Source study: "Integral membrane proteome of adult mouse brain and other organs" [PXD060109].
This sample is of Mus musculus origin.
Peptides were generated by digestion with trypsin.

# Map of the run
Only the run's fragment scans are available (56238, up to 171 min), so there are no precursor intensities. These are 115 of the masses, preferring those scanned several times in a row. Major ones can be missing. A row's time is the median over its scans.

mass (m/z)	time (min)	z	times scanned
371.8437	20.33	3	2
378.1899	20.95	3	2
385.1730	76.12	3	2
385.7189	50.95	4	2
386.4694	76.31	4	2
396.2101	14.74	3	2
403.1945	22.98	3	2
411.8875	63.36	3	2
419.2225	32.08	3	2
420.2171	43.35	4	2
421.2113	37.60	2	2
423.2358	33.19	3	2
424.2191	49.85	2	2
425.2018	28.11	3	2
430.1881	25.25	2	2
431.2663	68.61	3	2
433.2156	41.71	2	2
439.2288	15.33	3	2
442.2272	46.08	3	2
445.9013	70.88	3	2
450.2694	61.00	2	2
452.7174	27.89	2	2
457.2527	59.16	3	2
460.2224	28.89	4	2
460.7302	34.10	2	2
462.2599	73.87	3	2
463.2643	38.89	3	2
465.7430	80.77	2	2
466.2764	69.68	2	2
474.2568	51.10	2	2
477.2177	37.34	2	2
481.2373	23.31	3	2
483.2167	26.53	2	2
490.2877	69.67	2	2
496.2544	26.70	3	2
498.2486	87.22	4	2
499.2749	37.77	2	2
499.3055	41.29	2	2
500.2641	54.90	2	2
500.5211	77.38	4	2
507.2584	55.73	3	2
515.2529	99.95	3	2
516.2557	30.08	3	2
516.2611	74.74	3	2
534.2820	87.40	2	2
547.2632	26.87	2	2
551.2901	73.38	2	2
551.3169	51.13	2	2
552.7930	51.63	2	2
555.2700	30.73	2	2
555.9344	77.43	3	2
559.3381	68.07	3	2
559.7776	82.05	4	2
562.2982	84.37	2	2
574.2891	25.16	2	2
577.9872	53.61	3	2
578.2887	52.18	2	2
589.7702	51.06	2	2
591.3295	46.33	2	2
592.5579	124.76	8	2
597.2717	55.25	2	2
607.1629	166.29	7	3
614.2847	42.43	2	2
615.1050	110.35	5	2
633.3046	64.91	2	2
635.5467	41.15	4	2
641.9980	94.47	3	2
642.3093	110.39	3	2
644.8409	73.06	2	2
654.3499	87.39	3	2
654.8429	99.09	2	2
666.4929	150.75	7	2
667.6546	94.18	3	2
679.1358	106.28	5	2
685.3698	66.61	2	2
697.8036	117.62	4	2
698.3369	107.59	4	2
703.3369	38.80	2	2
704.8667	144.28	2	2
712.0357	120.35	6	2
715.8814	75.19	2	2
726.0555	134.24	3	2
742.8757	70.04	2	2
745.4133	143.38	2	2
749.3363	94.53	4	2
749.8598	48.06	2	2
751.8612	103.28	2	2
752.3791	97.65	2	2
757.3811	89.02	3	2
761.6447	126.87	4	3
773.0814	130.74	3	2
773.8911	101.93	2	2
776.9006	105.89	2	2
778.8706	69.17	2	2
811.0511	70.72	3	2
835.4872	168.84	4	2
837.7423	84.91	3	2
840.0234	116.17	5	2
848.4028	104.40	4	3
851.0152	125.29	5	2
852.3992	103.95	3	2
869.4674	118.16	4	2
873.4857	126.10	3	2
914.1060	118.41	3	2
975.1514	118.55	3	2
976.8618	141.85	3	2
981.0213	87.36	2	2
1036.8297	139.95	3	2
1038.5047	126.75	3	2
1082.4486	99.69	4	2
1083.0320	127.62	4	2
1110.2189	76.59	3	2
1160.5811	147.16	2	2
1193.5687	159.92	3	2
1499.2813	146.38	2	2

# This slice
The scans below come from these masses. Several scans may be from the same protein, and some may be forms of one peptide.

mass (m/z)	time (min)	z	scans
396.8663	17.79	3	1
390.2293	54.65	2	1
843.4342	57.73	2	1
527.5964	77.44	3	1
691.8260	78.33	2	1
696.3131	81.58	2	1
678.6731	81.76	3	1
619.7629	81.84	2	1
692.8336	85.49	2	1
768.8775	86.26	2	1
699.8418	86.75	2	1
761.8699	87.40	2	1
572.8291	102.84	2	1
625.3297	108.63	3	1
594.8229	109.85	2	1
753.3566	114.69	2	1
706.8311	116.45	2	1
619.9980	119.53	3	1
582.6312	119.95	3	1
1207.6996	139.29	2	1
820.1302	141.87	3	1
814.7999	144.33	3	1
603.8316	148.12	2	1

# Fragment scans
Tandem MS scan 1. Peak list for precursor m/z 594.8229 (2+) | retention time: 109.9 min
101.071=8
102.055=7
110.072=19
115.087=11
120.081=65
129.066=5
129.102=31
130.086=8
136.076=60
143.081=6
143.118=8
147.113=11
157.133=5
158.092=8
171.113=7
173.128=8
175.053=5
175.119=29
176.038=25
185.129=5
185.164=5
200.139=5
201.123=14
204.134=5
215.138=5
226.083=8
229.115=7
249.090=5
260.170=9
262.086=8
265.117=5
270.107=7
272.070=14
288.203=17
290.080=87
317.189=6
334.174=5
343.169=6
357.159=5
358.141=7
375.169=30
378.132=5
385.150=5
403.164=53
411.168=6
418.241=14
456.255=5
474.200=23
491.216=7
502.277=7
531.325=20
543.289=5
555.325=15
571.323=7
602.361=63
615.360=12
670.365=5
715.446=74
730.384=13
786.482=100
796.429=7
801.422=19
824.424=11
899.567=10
Suggested sequence: [+27.9949]-M[+15.9949]NLAIALTAAR
ID confidence: 90%
Protein: Glycerol-3-phosphate dehydrogenase, mitochondrial (Gpd2, Q64521)
Explained peaks: {"115.087": "int AA-CO", "143.081": "int AA", "157.133": "int LA-CO", "158.092": "y1-NH3", "175.119": "y1", "176.038": "b1", "185.129": "int LA", "215.138": "int LT", "226.083": "b2-CH4SO", "262.086": "a2", "272.070": "b2-H2O", "290.080": "b2", "375.169": "a3", "385.150": "b3-H2O", "403.164": "b3", "418.241": "y4", "474.200": "b4", "531.325": "y5", "602.361": "y6", "715.446": "y7", "786.482": "y8", "899.567": "y9"}

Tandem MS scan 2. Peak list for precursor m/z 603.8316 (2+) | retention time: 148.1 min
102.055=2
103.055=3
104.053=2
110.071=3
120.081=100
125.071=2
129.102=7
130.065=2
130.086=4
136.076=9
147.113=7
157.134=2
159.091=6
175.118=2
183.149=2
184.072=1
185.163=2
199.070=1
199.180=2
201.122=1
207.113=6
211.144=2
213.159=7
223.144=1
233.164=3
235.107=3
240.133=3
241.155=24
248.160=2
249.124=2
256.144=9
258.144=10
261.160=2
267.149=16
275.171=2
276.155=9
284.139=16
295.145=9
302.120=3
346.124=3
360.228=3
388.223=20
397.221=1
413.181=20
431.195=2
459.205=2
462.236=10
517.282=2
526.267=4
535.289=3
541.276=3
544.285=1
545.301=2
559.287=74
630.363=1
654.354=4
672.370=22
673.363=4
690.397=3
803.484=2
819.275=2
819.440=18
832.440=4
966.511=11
Suggested sequence: [+27.9949]-VIFFLPWEK
ID confidence: 85%
Protein: Glycerol-3-phosphate dehydrogenase, mitochondrial (Gpd2, Q64521)
Explained peaks: {"102.055": "imm. E", "120.081": "imm. F", "129.102": "y1-H2O", "130.086": "y1-NH3", "147.113": "y1", "159.091": "imm. W", "183.149": "int LP-CO", "211.144": "int LP", "213.159": "a2", "223.144": "b2-H2O", "233.164": "int IF-CO", "241.155": "b2", "256.144": "int PW-CO", "258.144": "y2-H2O", "261.160": "int IF", "267.149": "int FF-CO", "276.155": "y2", "284.139": "int PW", "295.145": "int FF", "360.228": "a3", "388.223": "b3", "397.221": "int LPW", "413.181": "int PWE", "462.236": "y3", "517.282": "b4-H2O", "526.267": "int LPWE", "535.289": "b4", "541.276": "y4-H2O", "559.287": "y4", "630.363": "b5-H2O", "654.354": "y5-H2O", "672.370": "y5", "819.440": "y6", "966.511": "y7"}

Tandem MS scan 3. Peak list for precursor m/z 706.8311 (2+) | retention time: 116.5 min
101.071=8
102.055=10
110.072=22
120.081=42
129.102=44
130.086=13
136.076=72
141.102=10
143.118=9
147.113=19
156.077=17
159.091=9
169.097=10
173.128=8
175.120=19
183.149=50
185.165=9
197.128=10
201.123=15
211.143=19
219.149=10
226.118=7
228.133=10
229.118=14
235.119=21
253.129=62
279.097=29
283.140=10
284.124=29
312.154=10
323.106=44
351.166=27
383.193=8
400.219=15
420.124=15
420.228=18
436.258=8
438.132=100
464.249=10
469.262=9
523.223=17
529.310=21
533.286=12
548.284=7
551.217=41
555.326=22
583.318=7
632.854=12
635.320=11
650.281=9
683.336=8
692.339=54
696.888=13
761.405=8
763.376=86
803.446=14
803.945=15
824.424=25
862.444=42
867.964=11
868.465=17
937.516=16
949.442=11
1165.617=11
Suggested sequence: [+27.9949]-MYDLVAGSQC[+57.0215]LK
ID confidence: 85%
Protein: Glycerol-3-phosphate dehydrogenase, mitochondrial (Gpd2, Q64521)
Explained peaks: {"101.071": "imm. Q", "129.102": "y1-H2O", "130.086": "y1-NH3", "136.076": "imm. Y", "147.113": "y1", "228.133": "int VAG", "323.106": "b2", "420.124": "b3-H2O", "420.228": "y3", "438.132": "b3", "523.223": "a4", "548.284": "y4", "551.217": "b4", "635.320": "y5", "650.281": "b5", "692.339": "y6", "763.376": "y7", "862.444": "y8"}

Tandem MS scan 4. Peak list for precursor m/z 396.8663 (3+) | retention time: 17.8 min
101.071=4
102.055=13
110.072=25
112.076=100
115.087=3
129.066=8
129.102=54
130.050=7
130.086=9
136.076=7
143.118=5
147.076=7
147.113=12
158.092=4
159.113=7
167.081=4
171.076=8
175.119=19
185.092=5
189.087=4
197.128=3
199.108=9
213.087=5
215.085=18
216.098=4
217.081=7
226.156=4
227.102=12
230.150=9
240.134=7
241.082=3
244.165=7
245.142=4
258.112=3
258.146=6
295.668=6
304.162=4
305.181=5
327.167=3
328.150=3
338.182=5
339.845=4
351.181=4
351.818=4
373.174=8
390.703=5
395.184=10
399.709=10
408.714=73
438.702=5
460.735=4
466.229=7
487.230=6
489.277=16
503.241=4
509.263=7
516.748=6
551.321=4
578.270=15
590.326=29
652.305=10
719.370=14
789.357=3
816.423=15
Suggested sequence: KT[+27.9949]DPETGKER
ID confidence: 55%
Other candidates: K[+27.9949]TDPETGKER (confidence 20%); [+27.9949]-KTDPETGKER (confidence 15%)
Protein: Glycerol-3-phosphate dehydrogenase, mitochondrial (Gpd2, Q64521)
Explained peaks for the leading candidate: {"102.055": "imm. E", "158.092": "y1-NH3", "175.119": "y1", "227.102": "b4-NH3 2+", "230.150": "a2", "240.134": "b2-H2O", "245.142": "y4 2+", "258.146": "b2", "295.668": "y5 2+", "304.162": "y2", "328.150": "int PET", "351.181": "y6-H2O 2+", "373.174": "b3", "399.709": "y7-H2O 2+", "408.714": "y7 2+", "466.229": "y8 2+", "489.277": "y4", "590.326": "y5", "719.370": "y6", "816.423": "y7"}

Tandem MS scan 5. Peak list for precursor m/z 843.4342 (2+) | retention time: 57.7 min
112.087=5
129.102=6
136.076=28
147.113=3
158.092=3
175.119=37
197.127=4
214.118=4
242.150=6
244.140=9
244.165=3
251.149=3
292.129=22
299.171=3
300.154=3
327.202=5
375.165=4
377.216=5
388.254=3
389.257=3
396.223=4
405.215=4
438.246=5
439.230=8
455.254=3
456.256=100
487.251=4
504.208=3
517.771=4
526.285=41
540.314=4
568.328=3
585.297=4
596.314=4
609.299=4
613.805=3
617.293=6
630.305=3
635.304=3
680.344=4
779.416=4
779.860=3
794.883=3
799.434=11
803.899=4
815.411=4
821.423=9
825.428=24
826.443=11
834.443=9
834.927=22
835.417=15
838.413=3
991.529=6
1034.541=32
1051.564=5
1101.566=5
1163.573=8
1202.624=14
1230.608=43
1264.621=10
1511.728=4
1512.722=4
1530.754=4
Suggested sequence: AGYLTEPVNREPPSR
ID confidence: 99%
Protein: Glycerol-3-phosphate dehydrogenase, mitochondrial (Gpd2, Q64521)
Explained peaks: {"112.087": "imm. R-NH3", "136.076": "imm. Y", "158.092": "y1-NH3", "175.119": "y1", "197.127": "int PV", "214.118": "int VN", "244.140": "y2-H2O", "292.129": "b3", "377.216": "a4", "405.215": "b4", "438.246": "y4-H2O", "439.230": "y4-NH3", "456.256": "y4", "517.771": "y9-NH3 2+", "526.285": "y9 2+", "585.297": "y5", "596.314": "int PVNRE", "617.293": "b6-H2O", "635.304": "b6", "834.927": "parent-NH3 2+", "838.413": "y7-NH3", "1034.541": "y9-NH3", "1051.564": "y9", "1101.566": "b10", "1163.573": "y10-NH3", "1230.608": "b11", "1264.621": "y11-NH3"}

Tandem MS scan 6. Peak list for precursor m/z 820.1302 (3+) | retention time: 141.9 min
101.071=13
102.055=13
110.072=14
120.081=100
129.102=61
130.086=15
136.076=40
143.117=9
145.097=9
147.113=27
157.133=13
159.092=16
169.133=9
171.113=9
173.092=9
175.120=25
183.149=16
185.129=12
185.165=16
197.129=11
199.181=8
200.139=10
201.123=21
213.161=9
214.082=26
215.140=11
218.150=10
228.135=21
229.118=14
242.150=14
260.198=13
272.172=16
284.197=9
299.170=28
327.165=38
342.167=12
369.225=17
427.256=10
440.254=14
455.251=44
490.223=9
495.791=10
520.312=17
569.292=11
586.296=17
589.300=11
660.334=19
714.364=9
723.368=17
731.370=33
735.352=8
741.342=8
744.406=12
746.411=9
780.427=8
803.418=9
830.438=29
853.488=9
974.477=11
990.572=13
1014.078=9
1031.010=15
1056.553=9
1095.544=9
Suggested sequence: [+27.9949]-ANLLEIAPHLSAPLPIM[+15.9949]LPLYK
ID confidence: 40%
Protein: Glycerol-3-phosphate dehydrogenase, mitochondrial (Gpd2, Q64521), if the peptide is right
Explained peaks: {"102.055": "imm. E", "110.072": "imm. H", "129.102": "y1-H2O", "130.086": "y1-NH3", "136.076": "imm. Y", "147.113": "y1", "214.082": "b2", "299.170": "a3", "327.165": "b3", "427.256": "int LEIA", "440.254": "b4", "495.791": "y8 2+", "520.312": "y4", "569.292": "b5", "780.427": "y6", "853.488": "y15 2+", "990.572": "y8"}

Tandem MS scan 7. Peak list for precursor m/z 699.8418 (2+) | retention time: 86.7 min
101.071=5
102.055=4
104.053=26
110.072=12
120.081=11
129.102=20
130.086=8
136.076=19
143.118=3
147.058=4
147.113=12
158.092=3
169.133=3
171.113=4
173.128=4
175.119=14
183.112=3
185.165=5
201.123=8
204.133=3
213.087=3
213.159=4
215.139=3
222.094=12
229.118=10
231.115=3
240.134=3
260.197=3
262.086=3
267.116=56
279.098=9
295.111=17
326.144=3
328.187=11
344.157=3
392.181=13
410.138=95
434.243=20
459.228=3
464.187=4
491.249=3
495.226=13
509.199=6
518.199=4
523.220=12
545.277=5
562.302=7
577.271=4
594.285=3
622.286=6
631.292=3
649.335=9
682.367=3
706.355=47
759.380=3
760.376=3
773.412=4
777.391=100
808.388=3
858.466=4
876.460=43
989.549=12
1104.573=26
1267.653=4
Suggested sequence: MYDLVAGSQC[+71.0371]LK
ID confidence: 90%
Protein: Glycerol-3-phosphate dehydrogenase, mitochondrial (Gpd2, Q64521)
Explained peaks: {"101.071": "imm. Q", "104.053": "imm. M", "129.102": "y1-H2O", "130.086": "y1-NH3", "136.076": "imm. Y", "143.118": "int VA-CO", "147.113": "y1", "171.113": "int VA", "185.165": "int LV-CO", "201.123": "int DL-CO", "213.159": "int LV", "229.118": "int DL", "260.197": "y2", "267.116": "a2", "279.098": "int YD", "295.111": "b2", "328.187": "int DLV", "344.157": "int AGSQ", "392.181": "int YDL", "410.138": "b3", "434.243": "y3", "491.249": "int YDLV", "495.226": "a4", "523.220": "b4", "545.277": "y4-NH3", "562.302": "y4", "622.286": "b5", "649.335": "y5", "706.355": "y6", "759.380": "y7-H2O", "777.391": "y7", "876.460": "y8", "989.549": "y9", "1104.573": "y10"}

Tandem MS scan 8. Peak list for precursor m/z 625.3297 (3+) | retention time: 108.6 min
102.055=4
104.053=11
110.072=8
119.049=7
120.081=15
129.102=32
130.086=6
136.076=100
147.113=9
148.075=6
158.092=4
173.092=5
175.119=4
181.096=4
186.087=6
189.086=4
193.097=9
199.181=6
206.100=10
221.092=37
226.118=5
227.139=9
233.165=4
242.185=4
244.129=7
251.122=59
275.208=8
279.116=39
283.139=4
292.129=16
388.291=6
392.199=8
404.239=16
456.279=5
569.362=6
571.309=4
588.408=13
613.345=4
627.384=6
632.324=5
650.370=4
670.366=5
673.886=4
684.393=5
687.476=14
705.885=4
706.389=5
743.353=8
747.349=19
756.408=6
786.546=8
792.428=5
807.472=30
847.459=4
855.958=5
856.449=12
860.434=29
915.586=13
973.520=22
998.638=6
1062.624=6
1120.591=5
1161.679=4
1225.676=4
Suggested sequence: YGAATANYM[+15.9949]EVVSLLKK
ID confidence: 99%
Protein: Glycerol-3-phosphate dehydrogenase, mitochondrial (Gpd2, Q64521)
Explained peaks: {"102.055": "imm. E", "104.053": "imm. M", "129.102": "y1-H2O", "130.086": "y1-NH3", "136.076": "imm. Y", "147.113": "y1", "193.097": "a2", "221.092": "b2", "226.118": "int AAT-H2O", "244.129": "int AAT", "275.208": "y2", "292.129": "b3", "388.291": "y3", "588.408": "y5", "613.345": "y10 2+", "670.366": "y11 2+", "673.886": "y12-CH4SO 2+", "687.476": "y6", "705.885": "y12 2+", "706.389": "y12 2+ isotope", "756.408": "y13 2+", "786.546": "y7", "855.958": "y16 2+", "915.586": "y8", "1062.624": "y9", "1161.679": "y10-CH4SO", "1225.676": "y10"}

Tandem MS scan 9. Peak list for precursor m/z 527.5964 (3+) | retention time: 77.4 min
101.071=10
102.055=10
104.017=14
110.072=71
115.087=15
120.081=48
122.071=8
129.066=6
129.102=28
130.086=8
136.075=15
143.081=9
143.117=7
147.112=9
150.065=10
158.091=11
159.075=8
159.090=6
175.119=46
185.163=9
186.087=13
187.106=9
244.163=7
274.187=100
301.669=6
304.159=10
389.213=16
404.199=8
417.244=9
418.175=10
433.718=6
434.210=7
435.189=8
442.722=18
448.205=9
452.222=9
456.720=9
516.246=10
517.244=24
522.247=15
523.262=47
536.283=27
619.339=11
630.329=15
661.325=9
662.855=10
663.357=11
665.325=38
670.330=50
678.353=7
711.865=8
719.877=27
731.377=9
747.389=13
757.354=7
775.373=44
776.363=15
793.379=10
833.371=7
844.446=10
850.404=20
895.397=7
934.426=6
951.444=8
Suggested sequence: C[+57.0215]K[+14.0157]DVLTGQEFDVR
ID confidence: 50%
Other candidates: C[+57.0215]KD[+14.0157]VLTGQEFDVR (confidence 40%)
Protein: Glycerol-3-phosphate dehydrogenase, mitochondrial (Gpd2, Q64521)
Explained peaks for the leading candidate: {"101.071": "imm. Q", "102.055": "imm. E", "120.081": "imm. F", "158.091": "y1-NH3", "159.075": "int TG", "175.119": "y1", "186.087": "int GQ", "274.187": "y2", "389.213": "y3", "418.175": "b3", "517.244": "b4", "536.283": "y4", "630.329": "b5", "665.325": "y5", "731.377": "b6", "775.373": "y6-H2O", "776.363": "y6-NH3", "793.379": "y6", "833.371": "y7-NH3", "850.404": "y7", "934.426": "y8-NH3", "951.444": "y8"}

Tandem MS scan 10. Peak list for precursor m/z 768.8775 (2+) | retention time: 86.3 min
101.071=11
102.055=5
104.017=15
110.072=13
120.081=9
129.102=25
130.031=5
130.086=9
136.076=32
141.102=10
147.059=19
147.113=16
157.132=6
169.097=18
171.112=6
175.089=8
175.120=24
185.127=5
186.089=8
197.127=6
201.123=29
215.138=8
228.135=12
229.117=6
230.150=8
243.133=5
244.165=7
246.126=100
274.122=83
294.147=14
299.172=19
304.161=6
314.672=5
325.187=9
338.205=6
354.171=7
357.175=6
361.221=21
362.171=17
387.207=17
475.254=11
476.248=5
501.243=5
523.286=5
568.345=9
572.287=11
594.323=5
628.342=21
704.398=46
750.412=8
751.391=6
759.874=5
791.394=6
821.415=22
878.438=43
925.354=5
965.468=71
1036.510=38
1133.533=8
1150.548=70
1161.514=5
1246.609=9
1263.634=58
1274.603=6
Suggested sequence: C[+71.0371]VINASGPFTDSVR
ID confidence: 70%
Protein: Glycerol-3-phosphate dehydrogenase, mitochondrial (Gpd2, Q64521), if the peptide is right
Explained peaks: {"120.081": "imm. F", "147.059": "a1", "175.120": "y1", "186.089": "int NA", "228.135": "int IN", "246.126": "a2", "274.122": "b2", "299.172": "int INA", "361.221": "y3", "387.207": "b3", "476.248": "y4", "501.243": "b4", "572.287": "b5", "759.874": "parent-H2O 2+", "821.415": "y7", "878.438": "y8", "965.468": "y9", "1036.510": "y10", "1133.533": "y11-NH3", "1150.548": "y11", "1246.609": "y12-NH3", "1263.634": "y12"}

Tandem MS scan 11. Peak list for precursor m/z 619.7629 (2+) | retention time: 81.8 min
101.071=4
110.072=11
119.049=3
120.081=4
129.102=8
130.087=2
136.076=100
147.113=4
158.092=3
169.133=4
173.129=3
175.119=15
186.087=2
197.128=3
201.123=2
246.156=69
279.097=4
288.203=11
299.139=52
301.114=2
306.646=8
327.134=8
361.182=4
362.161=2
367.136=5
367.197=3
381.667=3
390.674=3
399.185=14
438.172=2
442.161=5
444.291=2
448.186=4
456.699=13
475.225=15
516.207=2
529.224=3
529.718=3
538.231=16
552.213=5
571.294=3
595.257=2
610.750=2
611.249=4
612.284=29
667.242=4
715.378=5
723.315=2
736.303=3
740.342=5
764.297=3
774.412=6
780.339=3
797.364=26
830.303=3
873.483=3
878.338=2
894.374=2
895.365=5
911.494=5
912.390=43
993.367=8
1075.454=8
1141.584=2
Suggested sequence: YYDGQHNDAR
ID confidence: 99%
Protein: Glycerol-3-phosphate dehydrogenase, mitochondrial (Gpd2, Q64521)
Explained peaks: {"101.071": "imm. Q", "110.072": "imm. H", "136.076": "imm. Y", "158.092": "y1-NH3", "175.119": "y1", "186.087": "int GQ", "246.156": "y2", "279.097": "int YD", "299.139": "a2", "301.114": "int DGQ", "306.646": "y5 2+", "327.134": "b2", "361.182": "y3", "362.161": "y6-NH3 2+", "367.136": "int HND", "390.674": "y7-NH3 2+", "399.185": "y7 2+", "438.172": "int DGQH", "442.161": "b3", "448.186": "y8-NH3 2+", "456.699": "y8 2+", "475.225": "y4", "529.224": "y9-H2O 2+", "529.718": "y9-NH3 2+", "538.231": "y9 2+", "595.257": "y5-NH3", "611.249": "parent-NH3 2+", "612.284": "y5", "723.315": "y6-NH3", "736.303": "a6", "740.342": "y6", "764.297": "b6", "780.339": "y7-NH3", "797.364": "y7", "878.338": "b7", "894.374": "y8-H2O", "895.365": "y8-NH3", "912.390": "y8", "993.367": "b8", "1075.454": "y9"}

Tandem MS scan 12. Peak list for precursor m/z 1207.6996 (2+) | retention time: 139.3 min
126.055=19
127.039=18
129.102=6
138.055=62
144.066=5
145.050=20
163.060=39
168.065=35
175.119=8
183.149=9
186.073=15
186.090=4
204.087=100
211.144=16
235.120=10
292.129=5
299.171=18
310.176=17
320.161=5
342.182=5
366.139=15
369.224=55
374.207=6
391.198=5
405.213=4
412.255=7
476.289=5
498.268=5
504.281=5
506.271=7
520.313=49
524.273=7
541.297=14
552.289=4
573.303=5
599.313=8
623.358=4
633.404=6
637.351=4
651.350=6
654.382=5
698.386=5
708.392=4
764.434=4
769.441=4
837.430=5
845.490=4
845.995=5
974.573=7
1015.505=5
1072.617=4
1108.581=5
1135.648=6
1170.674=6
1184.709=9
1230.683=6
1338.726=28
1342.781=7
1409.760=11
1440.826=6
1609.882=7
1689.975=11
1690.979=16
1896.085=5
Suggested sequence: ANLLEIAPHLSAPLPIMLPLYK
ID confidence: 99%
Protein: Glycerol-3-phosphate dehydrogenase, mitochondrial (Gpd2, Q64521)
Explained peaks: {"129.102": "y1-H2O", "299.171": "b3", "310.176": "y2", "342.182": "int PIM", "374.207": "int PLY", "412.255": "b4", "506.271": "int PHLSA", "520.313": "y4", "524.273": "b5-NH3", "541.297": "b5", "637.351": "b6-NH3", "654.382": "b6", "708.392": "b7-NH3", "764.434": "y6", "769.441": "b15 2+", "845.490": "y15 2+", "845.995": "y15 2+ isotope", "974.573": "y8", "1072.617": "b10", "1184.709": "y10", "1230.683": "b12", "1342.781": "y12", "1440.826": "b14", "1689.975": "y15", "1690.979": "y15 isotope"}

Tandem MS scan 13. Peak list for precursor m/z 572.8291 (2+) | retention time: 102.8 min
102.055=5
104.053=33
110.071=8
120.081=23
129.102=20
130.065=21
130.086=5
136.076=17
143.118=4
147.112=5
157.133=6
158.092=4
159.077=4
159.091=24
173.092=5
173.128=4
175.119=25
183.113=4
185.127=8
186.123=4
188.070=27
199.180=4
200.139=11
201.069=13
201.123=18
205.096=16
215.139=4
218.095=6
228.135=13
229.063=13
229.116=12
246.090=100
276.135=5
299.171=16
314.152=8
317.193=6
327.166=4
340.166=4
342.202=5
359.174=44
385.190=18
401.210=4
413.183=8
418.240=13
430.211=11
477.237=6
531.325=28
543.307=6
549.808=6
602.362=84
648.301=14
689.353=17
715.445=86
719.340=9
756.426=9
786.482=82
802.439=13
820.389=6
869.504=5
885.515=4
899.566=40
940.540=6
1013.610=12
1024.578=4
Relative to scan 1, the neutral mass is about 43.99 Da lighter. The peaks in common include scan 1's y1, y4, y5, y6, y7, y8 and y9. Moved by the same mass: that scan's b2 to 246.090, b3 to 359.174, b4 to 430.211.
Suggested sequence: MNLAIALTAAR
ID confidence: 99%
Protein: Glycerol-3-phosphate dehydrogenase, mitochondrial (Gpd2, Q64521)
Explained peaks: {"104.053": "imm. M", "157.133": "int LA-CO", "158.092": "y1-NH3", "173.092": "int TA", "175.119": "y1", "185.127": "int LA", "200.139": "int NL-CO", "215.139": "int LT", "218.095": "a2", "228.135": "int NL", "229.063": "b2-NH3", "246.090": "b2", "299.171": "int NLA", "317.193": "y3", "359.174": "b3", "401.210": "y4-NH3", "413.183": "b4-NH3", "418.240": "y4", "430.211": "b4", "531.325": "y5", "602.362": "y6", "715.445": "y7", "786.482": "y8", "899.566": "y9", "1013.610": "y10"}

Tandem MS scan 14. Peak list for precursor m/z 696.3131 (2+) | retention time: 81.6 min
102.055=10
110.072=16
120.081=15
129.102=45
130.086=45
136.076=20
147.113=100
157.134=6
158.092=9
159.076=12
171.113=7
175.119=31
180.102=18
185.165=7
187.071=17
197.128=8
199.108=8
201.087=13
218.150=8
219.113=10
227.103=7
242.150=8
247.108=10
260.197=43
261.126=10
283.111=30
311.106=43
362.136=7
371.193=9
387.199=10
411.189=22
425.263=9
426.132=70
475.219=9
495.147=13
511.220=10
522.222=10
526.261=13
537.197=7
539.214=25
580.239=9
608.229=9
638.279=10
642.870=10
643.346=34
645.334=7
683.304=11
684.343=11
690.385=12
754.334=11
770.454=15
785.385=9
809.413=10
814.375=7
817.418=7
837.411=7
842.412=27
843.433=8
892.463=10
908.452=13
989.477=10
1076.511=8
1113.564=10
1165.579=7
Suggested sequence: M[+15.9949]YDLVAGSQC[+47.9847]LK
ID confidence: 90%
Protein: Glycerol-3-phosphate dehydrogenase, mitochondrial (Gpd2, Q64521)
Explained peaks: {"129.102": "y1-H2O", "130.086": "y1-NH3", "136.076": "imm. Y", "147.113": "y1", "171.113": "int VA", "247.108": "b2-CH4SO", "260.197": "y2", "283.111": "a2", "311.106": "b2", "362.136": "b3-CH4SO", "411.189": "y3", "426.132": "b3", "475.219": "b4-CH4SO", "511.220": "a4", "522.222": "y4-NH3", "539.214": "b4", "638.279": "b5", "683.304": "y6", "754.334": "y7"}

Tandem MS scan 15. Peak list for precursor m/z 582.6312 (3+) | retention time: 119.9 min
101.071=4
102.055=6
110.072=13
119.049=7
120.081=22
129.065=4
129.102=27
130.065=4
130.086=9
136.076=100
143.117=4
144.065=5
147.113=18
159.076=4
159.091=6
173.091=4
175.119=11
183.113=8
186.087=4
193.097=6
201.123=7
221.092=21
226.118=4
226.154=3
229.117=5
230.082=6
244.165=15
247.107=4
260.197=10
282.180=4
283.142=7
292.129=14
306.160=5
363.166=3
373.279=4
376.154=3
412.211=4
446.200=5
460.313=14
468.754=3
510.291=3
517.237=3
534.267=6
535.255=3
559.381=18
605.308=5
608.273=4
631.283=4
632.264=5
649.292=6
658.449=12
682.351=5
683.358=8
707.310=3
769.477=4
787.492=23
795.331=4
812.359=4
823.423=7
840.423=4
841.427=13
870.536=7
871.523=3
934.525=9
Compared with scan 8, the neutral mass is about 128.10 Da lighter. Shared peaks include scan 8's b2, b3 and y1. Shifted by that mass: that scan's y3 to 260.197 (y2 here), y5 to 460.313 (y4 here), y6 to 559.381 (y5 here), y7 to 658.449 (y6 here), y8 to 787.492 (y7 here).
Suggested sequence: YGAATANYM[+15.9949]EVVSLLK
ID confidence: 99%
Protein: Glycerol-3-phosphate dehydrogenase, mitochondrial (Gpd2, Q64521)
Explained peaks: {"101.071": "int GA-CO", "102.055": "imm. E", "129.065": "int GA", "129.102": "y1-H2O", "130.086": "y1-NH3", "136.076": "imm. Y", "147.113": "y1", "173.091": "int AT", "183.113": "int SL-H2O", "186.087": "int AN", "193.097": "a2", "201.123": "int SL", "221.092": "b2", "229.117": "int EV", "260.197": "y2", "292.129": "b3", "363.166": "b4", "373.279": "y3", "376.154": "int M[+15.9949]EV", "446.200": "b5-H2O", "460.313": "y4", "517.237": "b6-H2O", "535.255": "b6", "559.381": "y5", "631.283": "b7-H2O", "632.264": "b7-NH3", "649.292": "b7", "658.449": "y6", "683.358": "y12-H2O 2+", "769.477": "y7-H2O", "787.492": "y7", "795.331": "b8-NH3", "812.359": "b8", "934.525": "y8"}

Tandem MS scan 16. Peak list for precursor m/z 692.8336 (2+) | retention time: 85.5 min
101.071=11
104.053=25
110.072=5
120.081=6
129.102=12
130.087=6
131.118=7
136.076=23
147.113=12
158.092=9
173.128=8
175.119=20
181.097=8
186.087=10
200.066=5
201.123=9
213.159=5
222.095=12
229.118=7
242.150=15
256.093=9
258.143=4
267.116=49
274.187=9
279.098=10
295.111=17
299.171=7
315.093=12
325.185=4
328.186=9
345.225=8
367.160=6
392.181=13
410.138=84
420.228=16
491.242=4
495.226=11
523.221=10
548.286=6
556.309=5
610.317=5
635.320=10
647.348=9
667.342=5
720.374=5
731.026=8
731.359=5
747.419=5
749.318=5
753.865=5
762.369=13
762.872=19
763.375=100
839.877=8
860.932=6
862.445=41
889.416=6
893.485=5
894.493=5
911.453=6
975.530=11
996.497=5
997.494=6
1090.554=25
Against scan 7, this peptide measures about 14.02 Da lighter. Shared peaks include that scan's b2, b3, b4 and y1. Shifted by that mass: scan 7's y3 to 420.228, y4 to 548.286, y5 to 635.320, y7 to 763.375, y8 to 862.445.
Suggested sequence: MYDLVAGSQC[+57.0215]LK
ID confidence: 99%
Protein: Glycerol-3-phosphate dehydrogenase, mitochondrial (Gpd2, Q64521)
Explained peaks: {"101.071": "imm. Q", "104.053": "imm. M", "129.102": "y1-H2O", "130.087": "y1-NH3", "136.076": "imm. Y", "147.113": "y1", "201.123": "int DL-CO", "213.159": "int LV", "229.118": "int DL", "267.116": "a2", "279.098": "int YD", "295.111": "b2", "328.186": "int DLV", "392.181": "int YDL", "410.138": "b3", "420.228": "y3", "495.226": "a4", "523.221": "b4", "548.286": "y4", "635.320": "y5", "763.375": "y7", "862.445": "y8", "975.530": "y9", "1090.554": "y10"}

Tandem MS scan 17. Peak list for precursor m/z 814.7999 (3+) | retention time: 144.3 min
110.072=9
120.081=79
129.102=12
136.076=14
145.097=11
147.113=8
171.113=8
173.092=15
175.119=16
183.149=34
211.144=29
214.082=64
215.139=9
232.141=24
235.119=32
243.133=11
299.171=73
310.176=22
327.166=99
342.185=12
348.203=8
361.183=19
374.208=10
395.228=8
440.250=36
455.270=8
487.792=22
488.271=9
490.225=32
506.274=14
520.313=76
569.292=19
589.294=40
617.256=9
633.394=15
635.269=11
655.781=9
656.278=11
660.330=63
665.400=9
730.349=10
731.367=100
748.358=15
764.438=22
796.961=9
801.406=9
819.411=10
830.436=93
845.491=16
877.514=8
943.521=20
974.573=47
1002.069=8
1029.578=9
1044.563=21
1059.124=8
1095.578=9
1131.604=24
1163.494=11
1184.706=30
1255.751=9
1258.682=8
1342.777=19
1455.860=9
Compared with scan 12, the neutral mass is about 27.99 Da heavier. Recurring here: scan 12's y2, y4, y6, y8, y10, y12 and y15 2+. Shifted by that mass: scan 12's b3 to 327.166, b4 to 440.250, b5 to 569.292, b12 to 1258.682.
Suggested sequence: [+27.9949]-ANLLEIAPHLSAPLPIMLPLYK
ID confidence: 90%
Protein: Glycerol-3-phosphate dehydrogenase, mitochondrial (Gpd2, Q64521)
Explained peaks: {"110.072": "imm. H", "129.102": "y1-H2O", "136.076": "imm. Y", "147.113": "y1", "183.149": "int PL-CO", "211.144": "int PL", "214.082": "b2", "215.139": "int LE-CO", "235.119": "int PH", "243.133": "int LE", "299.171": "a3", "310.176": "y2", "327.166": "b3", "342.185": "int PIM", "348.203": "int PHL", "374.208": "y6-NH3 2+", "440.250": "b4", "455.270": "int LPIM", "487.792": "y8 2+", "506.274": "int PHLSA", "520.313": "y4", "569.292": "b5", "633.394": "y5", "665.400": "int PLPIML", "764.438": "y6", "796.961": "y14 2+", "845.491": "y15 2+", "877.514": "y7", "974.573": "y8", "1002.069": "y18 2+", "1184.706": "y10", "1255.751": "y11", "1258.682": "b12", "1342.777": "y12", "1455.860": "y13"}

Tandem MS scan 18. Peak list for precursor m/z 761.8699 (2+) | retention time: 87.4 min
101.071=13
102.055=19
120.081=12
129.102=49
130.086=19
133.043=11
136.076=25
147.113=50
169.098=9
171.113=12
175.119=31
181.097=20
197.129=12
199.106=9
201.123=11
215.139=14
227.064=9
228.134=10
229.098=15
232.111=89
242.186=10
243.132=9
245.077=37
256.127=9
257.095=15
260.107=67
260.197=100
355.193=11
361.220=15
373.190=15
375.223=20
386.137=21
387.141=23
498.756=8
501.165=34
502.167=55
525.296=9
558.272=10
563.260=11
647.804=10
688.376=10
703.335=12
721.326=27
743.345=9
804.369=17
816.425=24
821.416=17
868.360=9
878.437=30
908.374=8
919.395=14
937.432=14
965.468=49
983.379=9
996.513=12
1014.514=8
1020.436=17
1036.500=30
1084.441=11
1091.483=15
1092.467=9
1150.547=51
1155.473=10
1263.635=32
Suggested sequence: C[+57.0215]VINASGPFTDSVR
ID confidence: 99%
Protein: Glycerol-3-phosphate dehydrogenase, mitochondrial (Gpd2, Q64521)
Explained peaks: {"120.081": "imm. F", "133.043": "a1", "175.119": "y1", "232.111": "a2", "260.107": "b2", "361.220": "y3", "373.190": "b3", "558.272": "b5", "821.416": "y7", "878.437": "y8", "965.468": "y9", "1036.500": "y10", "1150.547": "y11", "1263.635": "y12"}

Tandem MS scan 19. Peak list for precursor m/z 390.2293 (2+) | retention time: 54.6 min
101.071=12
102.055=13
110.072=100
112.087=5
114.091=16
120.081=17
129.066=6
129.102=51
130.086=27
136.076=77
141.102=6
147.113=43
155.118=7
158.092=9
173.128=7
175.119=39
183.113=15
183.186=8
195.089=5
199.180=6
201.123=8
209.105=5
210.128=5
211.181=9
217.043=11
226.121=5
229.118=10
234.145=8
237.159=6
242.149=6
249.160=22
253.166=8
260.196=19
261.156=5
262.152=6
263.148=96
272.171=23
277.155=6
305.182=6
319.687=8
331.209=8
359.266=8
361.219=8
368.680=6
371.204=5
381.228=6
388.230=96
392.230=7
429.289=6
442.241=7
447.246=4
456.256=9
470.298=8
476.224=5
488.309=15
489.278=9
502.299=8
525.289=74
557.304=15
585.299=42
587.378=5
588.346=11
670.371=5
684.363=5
Suggested sequence: [+27.9949]-LIHGGVR
ID confidence: 85%
Protein: Glycerol-3-phosphate dehydrogenase, mitochondrial (Gpd2, Q64521)
Explained peaks: {"110.072": "imm. H", "112.087": "imm. R-NH3", "114.091": "a1", "158.092": "y1-NH3", "175.119": "y1", "195.089": "int HG", "237.159": "b2-H2O", "263.148": "y5 2+", "319.687": "y6 2+", "331.209": "y3", "371.204": "y4-NH3", "381.228": "parent-H2O 2+", "388.230": "y4", "392.230": "b3", "525.289": "y5"}

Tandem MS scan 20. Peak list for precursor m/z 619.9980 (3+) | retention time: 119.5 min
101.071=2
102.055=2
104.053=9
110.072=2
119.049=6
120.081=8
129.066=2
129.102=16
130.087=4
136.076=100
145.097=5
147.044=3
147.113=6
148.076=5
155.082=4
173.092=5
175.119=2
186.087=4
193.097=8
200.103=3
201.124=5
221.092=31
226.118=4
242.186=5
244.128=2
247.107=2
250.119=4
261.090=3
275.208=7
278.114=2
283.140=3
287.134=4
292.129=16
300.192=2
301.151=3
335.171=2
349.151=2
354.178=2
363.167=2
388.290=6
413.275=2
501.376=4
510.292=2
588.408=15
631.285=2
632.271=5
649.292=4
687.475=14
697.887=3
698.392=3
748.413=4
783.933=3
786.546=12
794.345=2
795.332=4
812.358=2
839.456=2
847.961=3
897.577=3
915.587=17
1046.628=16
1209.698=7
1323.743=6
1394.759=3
Relative to scan 8, this peptide measures about 16.00 Da lighter. Recurring here: that scan's b3, y1, y2, y3, y5, y6, y7 and y8. Moved by the same mass, divided by the ion's charge: scan 8's y9 to 1046.628, y10 to 1209.698, y12 2+ to 697.887, y13 2+ to 748.413, y16 2+ to 847.961.
Suggested sequence: YGAATANYMEVVSLLKK
ID confidence: 99%
Protein: Glycerol-3-phosphate dehydrogenase, mitochondrial (Gpd2, Q64521)
Explained peaks: {"101.071": "int GA-CO", "102.055": "imm. E", "104.053": "imm. M", "129.066": "int GA", "129.102": "y1-H2O", "130.087": "y1-NH3", "136.076": "imm. Y", "145.097": "int AT-CO", "147.113": "y1", "155.082": "int AT-H2O", "173.092": "int AT", "186.087": "int AN", "193.097": "a2", "200.103": "int GAA", "201.124": "int SL", "221.092": "b2", "226.118": "int AAT-H2O", "242.186": "int LK", "244.128": "int AAT", "250.119": "int NY-CO", "261.090": "int ME", "275.208": "y2", "278.114": "int NY", "287.134": "int TAN", "292.129": "b3", "300.192": "int VSL", "301.151": "int GAAT", "335.171": "a4", "349.151": "int ANY", "363.167": "b4", "388.290": "y3", "413.275": "int VSLL", "501.376": "y4", "588.408": "y5", "631.285": "b7-H2O", "632.271": "b7-NH3", "649.292": "b7", "687.475": "y6", "697.887": "y12 2+", "698.392": "y12 2+ isotope", "748.413": "y13 2+", "783.933": "y14 2+", "786.546": "y7", "794.345": "b8-H2O", "795.332": "b8-NH3", "812.358": "b8", "847.961": "y16 2+", "897.577": "y8-H2O", "915.587": "y8", "1046.628": "y9", "1209.698": "y10", "1323.743": "y11", "1394.759": "y12"}

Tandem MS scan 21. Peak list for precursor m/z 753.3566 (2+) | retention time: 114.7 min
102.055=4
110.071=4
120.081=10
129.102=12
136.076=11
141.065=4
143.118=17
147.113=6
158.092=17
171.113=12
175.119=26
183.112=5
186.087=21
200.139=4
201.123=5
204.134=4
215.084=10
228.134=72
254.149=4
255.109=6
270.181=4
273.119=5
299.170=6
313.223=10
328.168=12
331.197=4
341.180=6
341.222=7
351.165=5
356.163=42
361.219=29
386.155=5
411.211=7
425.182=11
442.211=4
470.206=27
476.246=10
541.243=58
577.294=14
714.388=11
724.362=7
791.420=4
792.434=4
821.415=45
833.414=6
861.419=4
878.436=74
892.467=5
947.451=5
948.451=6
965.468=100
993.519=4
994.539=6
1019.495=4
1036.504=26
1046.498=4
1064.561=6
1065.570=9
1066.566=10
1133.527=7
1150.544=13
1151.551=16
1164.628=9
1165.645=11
Relative to scan 18, the neutral mass is about 17.03 Da lighter. Shared peaks include that scan's y1, y3, y7, y8, y9, y10 and y11. Moved by the same mass: scan 18's b3 to 356.163, b5 to 541.243.
Suggested sequence: C[+39.9949]VINASGPFTDSVR
ID confidence: 70%
Protein: Glycerol-3-phosphate dehydrogenase, mitochondrial (Gpd2, Q64521), if the peptide is right
Explained peaks: {"120.081": "imm. F", "158.092": "y1-NH3", "175.119": "y1", "186.087": "int NA", "200.139": "int IN-CO", "215.084": "a2", "228.134": "int IN", "255.109": "int NAS-H2O", "273.119": "int NAS", "299.170": "int INA", "328.168": "a3", "356.163": "b3", "361.219": "y3", "411.211": "y7 2+", "442.211": "a4", "470.206": "b4", "476.246": "y4", "541.243": "b5", "577.294": "y5", "724.362": "y6", "821.415": "y7", "878.436": "y8", "947.451": "y9-H2O", "948.451": "y9-H2O isotope", "965.468": "y9", "1036.504": "y10", "1133.527": "y11-NH3", "1150.544": "y11", "1151.551": "y11 isotope"}

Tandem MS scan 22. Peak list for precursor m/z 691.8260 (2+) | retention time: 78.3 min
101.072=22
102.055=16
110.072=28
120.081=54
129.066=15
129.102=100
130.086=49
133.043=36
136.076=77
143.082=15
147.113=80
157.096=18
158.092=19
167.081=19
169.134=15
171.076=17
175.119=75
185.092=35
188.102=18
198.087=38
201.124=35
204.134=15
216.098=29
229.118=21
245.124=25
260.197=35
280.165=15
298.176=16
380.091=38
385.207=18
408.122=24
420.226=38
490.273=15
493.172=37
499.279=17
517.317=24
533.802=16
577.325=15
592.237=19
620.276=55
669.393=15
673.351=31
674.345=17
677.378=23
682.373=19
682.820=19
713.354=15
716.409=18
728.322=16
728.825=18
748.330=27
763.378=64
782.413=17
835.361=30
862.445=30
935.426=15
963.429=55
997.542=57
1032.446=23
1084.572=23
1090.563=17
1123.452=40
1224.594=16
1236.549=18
Against scan 16, the neutral mass is about 2.02 Da lighter. Recurring here: scan 16's y1, y3, y7 and y8. Shifted by that mass: that scan's b3 to 408.122.
Suggested sequence: M[+15.9949]YD[-18.0106]LVAGSQC[+57.0215]LK
ID confidence: 75%
Protein: Glycerol-3-phosphate dehydrogenase, mitochondrial (Gpd2, Q64521), if the peptide is right
Explained peaks: {"101.072": "imm. Q", "129.102": "y1-H2O", "130.086": "y1-NH3", "133.043": "imm. C(cam)", "136.076": "imm. Y", "147.113": "y1", "198.087": "int AGS-H2O", "216.098": "int AGS", "260.197": "y2", "408.122": "b3", "420.226": "y3", "620.276": "b5", "682.820": "parent-H2O 2+", "748.330": "b7", "763.378": "y7", "835.361": "b8", "862.445": "y8", "935.426": "a9", "963.429": "b9", "1123.452": "b10", "1236.549": "b11"}

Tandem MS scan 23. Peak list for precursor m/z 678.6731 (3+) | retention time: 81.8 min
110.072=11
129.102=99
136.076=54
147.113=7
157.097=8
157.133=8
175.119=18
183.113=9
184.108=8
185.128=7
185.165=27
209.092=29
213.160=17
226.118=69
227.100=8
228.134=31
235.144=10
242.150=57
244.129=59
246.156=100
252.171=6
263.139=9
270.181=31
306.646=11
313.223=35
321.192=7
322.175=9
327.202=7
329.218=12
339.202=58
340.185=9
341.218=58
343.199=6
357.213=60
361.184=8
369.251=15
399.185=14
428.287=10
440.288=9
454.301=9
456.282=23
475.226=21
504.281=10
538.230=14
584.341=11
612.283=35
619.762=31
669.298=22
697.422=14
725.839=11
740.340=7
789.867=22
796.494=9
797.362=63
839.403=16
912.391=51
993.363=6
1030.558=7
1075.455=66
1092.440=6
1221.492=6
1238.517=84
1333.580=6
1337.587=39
Relative to scan 11, this peptide measures about 795.49 Da heavier. The peaks in common include that scan's y5, y5 2+, y6, y7, y7 2+, y8, y9 and y9 2+.
Suggested sequence: DKLVGAIVYYDGQHNDAR
ID confidence: 99%
Protein: Glycerol-3-phosphate dehydrogenase, mitochondrial (Gpd2, Q64521)
Explained peaks: {"110.072": "imm. H", "129.102": "int VG-CO", "136.076": "imm. Y", "157.097": "int VG", "157.133": "int AI-CO", "175.119": "y1", "185.128": "int AI", "185.165": "int LV-CO", "213.160": "int LV", "226.118": "b2-H2O", "227.100": "b2-NH3", "228.134": "int VGA", "235.144": "int VY-CO", "242.150": "int GAI", "244.129": "b2", "246.156": "y2", "263.139": "int VY", "270.181": "int LVG", "306.646": "y5 2+", "329.218": "a3", "339.202": "b3-H2O", "340.185": "b3-NH3", "341.218": "int LVGA", "357.213": "b3", "361.184": "y3", "399.185": "y7 2+", "428.287": "a4", "456.282": "b4", "475.226": "y4", "538.230": "y9 2+", "584.341": "b6", "612.283": "y5", "619.762": "y10 2+", "669.298": "y11 2+", "697.422": "b7", "725.839": "y12 2+", "740.340": "y6", "789.867": "y14 2+", "796.494": "b8", "797.362": "y7", "839.403": "y15 2+", "912.391": "y8", "1075.455": "y9", "1221.492": "y10-NH3", "1238.517": "y10", "1337.587": "y11"}

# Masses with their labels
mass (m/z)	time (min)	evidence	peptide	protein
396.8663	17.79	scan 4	KT[+27.9949]DPETGKER (site uncertain)	Gpd2
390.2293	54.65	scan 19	[+27.9949]-LIHGGVR	Gpd2
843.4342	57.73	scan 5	AGYLTEPVNREPPSR	Gpd2
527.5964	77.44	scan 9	C[+57.0215]K[+14.0157]DVLTGQEFDVR (site uncertain)	Gpd2
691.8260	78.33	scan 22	M[+15.9949]YD[-18.0106]LVAGSQC[+57.0215]LK (uncertain)	Gpd2, if the peptide is right
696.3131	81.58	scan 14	M[+15.9949]YDLVAGSQC[+47.9847]LK	Gpd2
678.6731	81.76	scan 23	DKLVGAIVYYDGQHNDAR	Gpd2
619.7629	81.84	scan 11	YYDGQHNDAR	Gpd2
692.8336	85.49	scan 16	MYDLVAGSQC[+57.0215]LK	Gpd2
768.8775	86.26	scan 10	C[+71.0371]VINASGPFTDSVR (uncertain)	Gpd2, if the peptide is right
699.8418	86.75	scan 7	MYDLVAGSQC[+71.0371]LK	Gpd2
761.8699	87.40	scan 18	C[+57.0215]VINASGPFTDSVR	Gpd2
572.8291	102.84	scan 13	MNLAIALTAAR	Gpd2
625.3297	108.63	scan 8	YGAATANYM[+15.9949]EVVSLLKK	Gpd2
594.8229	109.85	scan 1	[+27.9949]-M[+15.9949]NLAIALTAAR	Gpd2
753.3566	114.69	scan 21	C[+39.9949]VINASGPFTDSVR (uncertain)	Gpd2, if the peptide is right
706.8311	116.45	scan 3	[+27.9949]-MYDLVAGSQC[+57.0215]LK	Gpd2
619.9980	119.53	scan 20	YGAATANYMEVVSLLKK	Gpd2
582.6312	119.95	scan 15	YGAATANYM[+15.9949]EVVSLLK	Gpd2
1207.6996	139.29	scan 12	ANLLEIAPHLSAPLPIMLPLYK	Gpd2
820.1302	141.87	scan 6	[+27.9949]-ANLLEIAPHLSAPLPIM[+15.9949]LPLYK (only a guess)	Gpd2, if the peptide is right
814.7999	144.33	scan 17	[+27.9949]-ANLLEIAPHLSAPLPIMLPLYK	Gpd2
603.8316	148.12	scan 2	[+27.9949]-VIFFLPWEK	Gpd2

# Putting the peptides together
- Scans 1, 2, 3, 4, 5, 7, 8, 9, 11, 12, 13, 14, 15, 16, 17, 18, 19, 20 and 23: 13 peptides of Glycerol-3-phosphate dehydrogenase, mitochondrial (Gpd2, Q64521). These scans cover residues 43-57, 114-120, 145-166, 179-190, 210-264, 270-282, 285-298 and 340-348 of its 727 residues. Scans 6, 10, 21 and 22 may belong here too.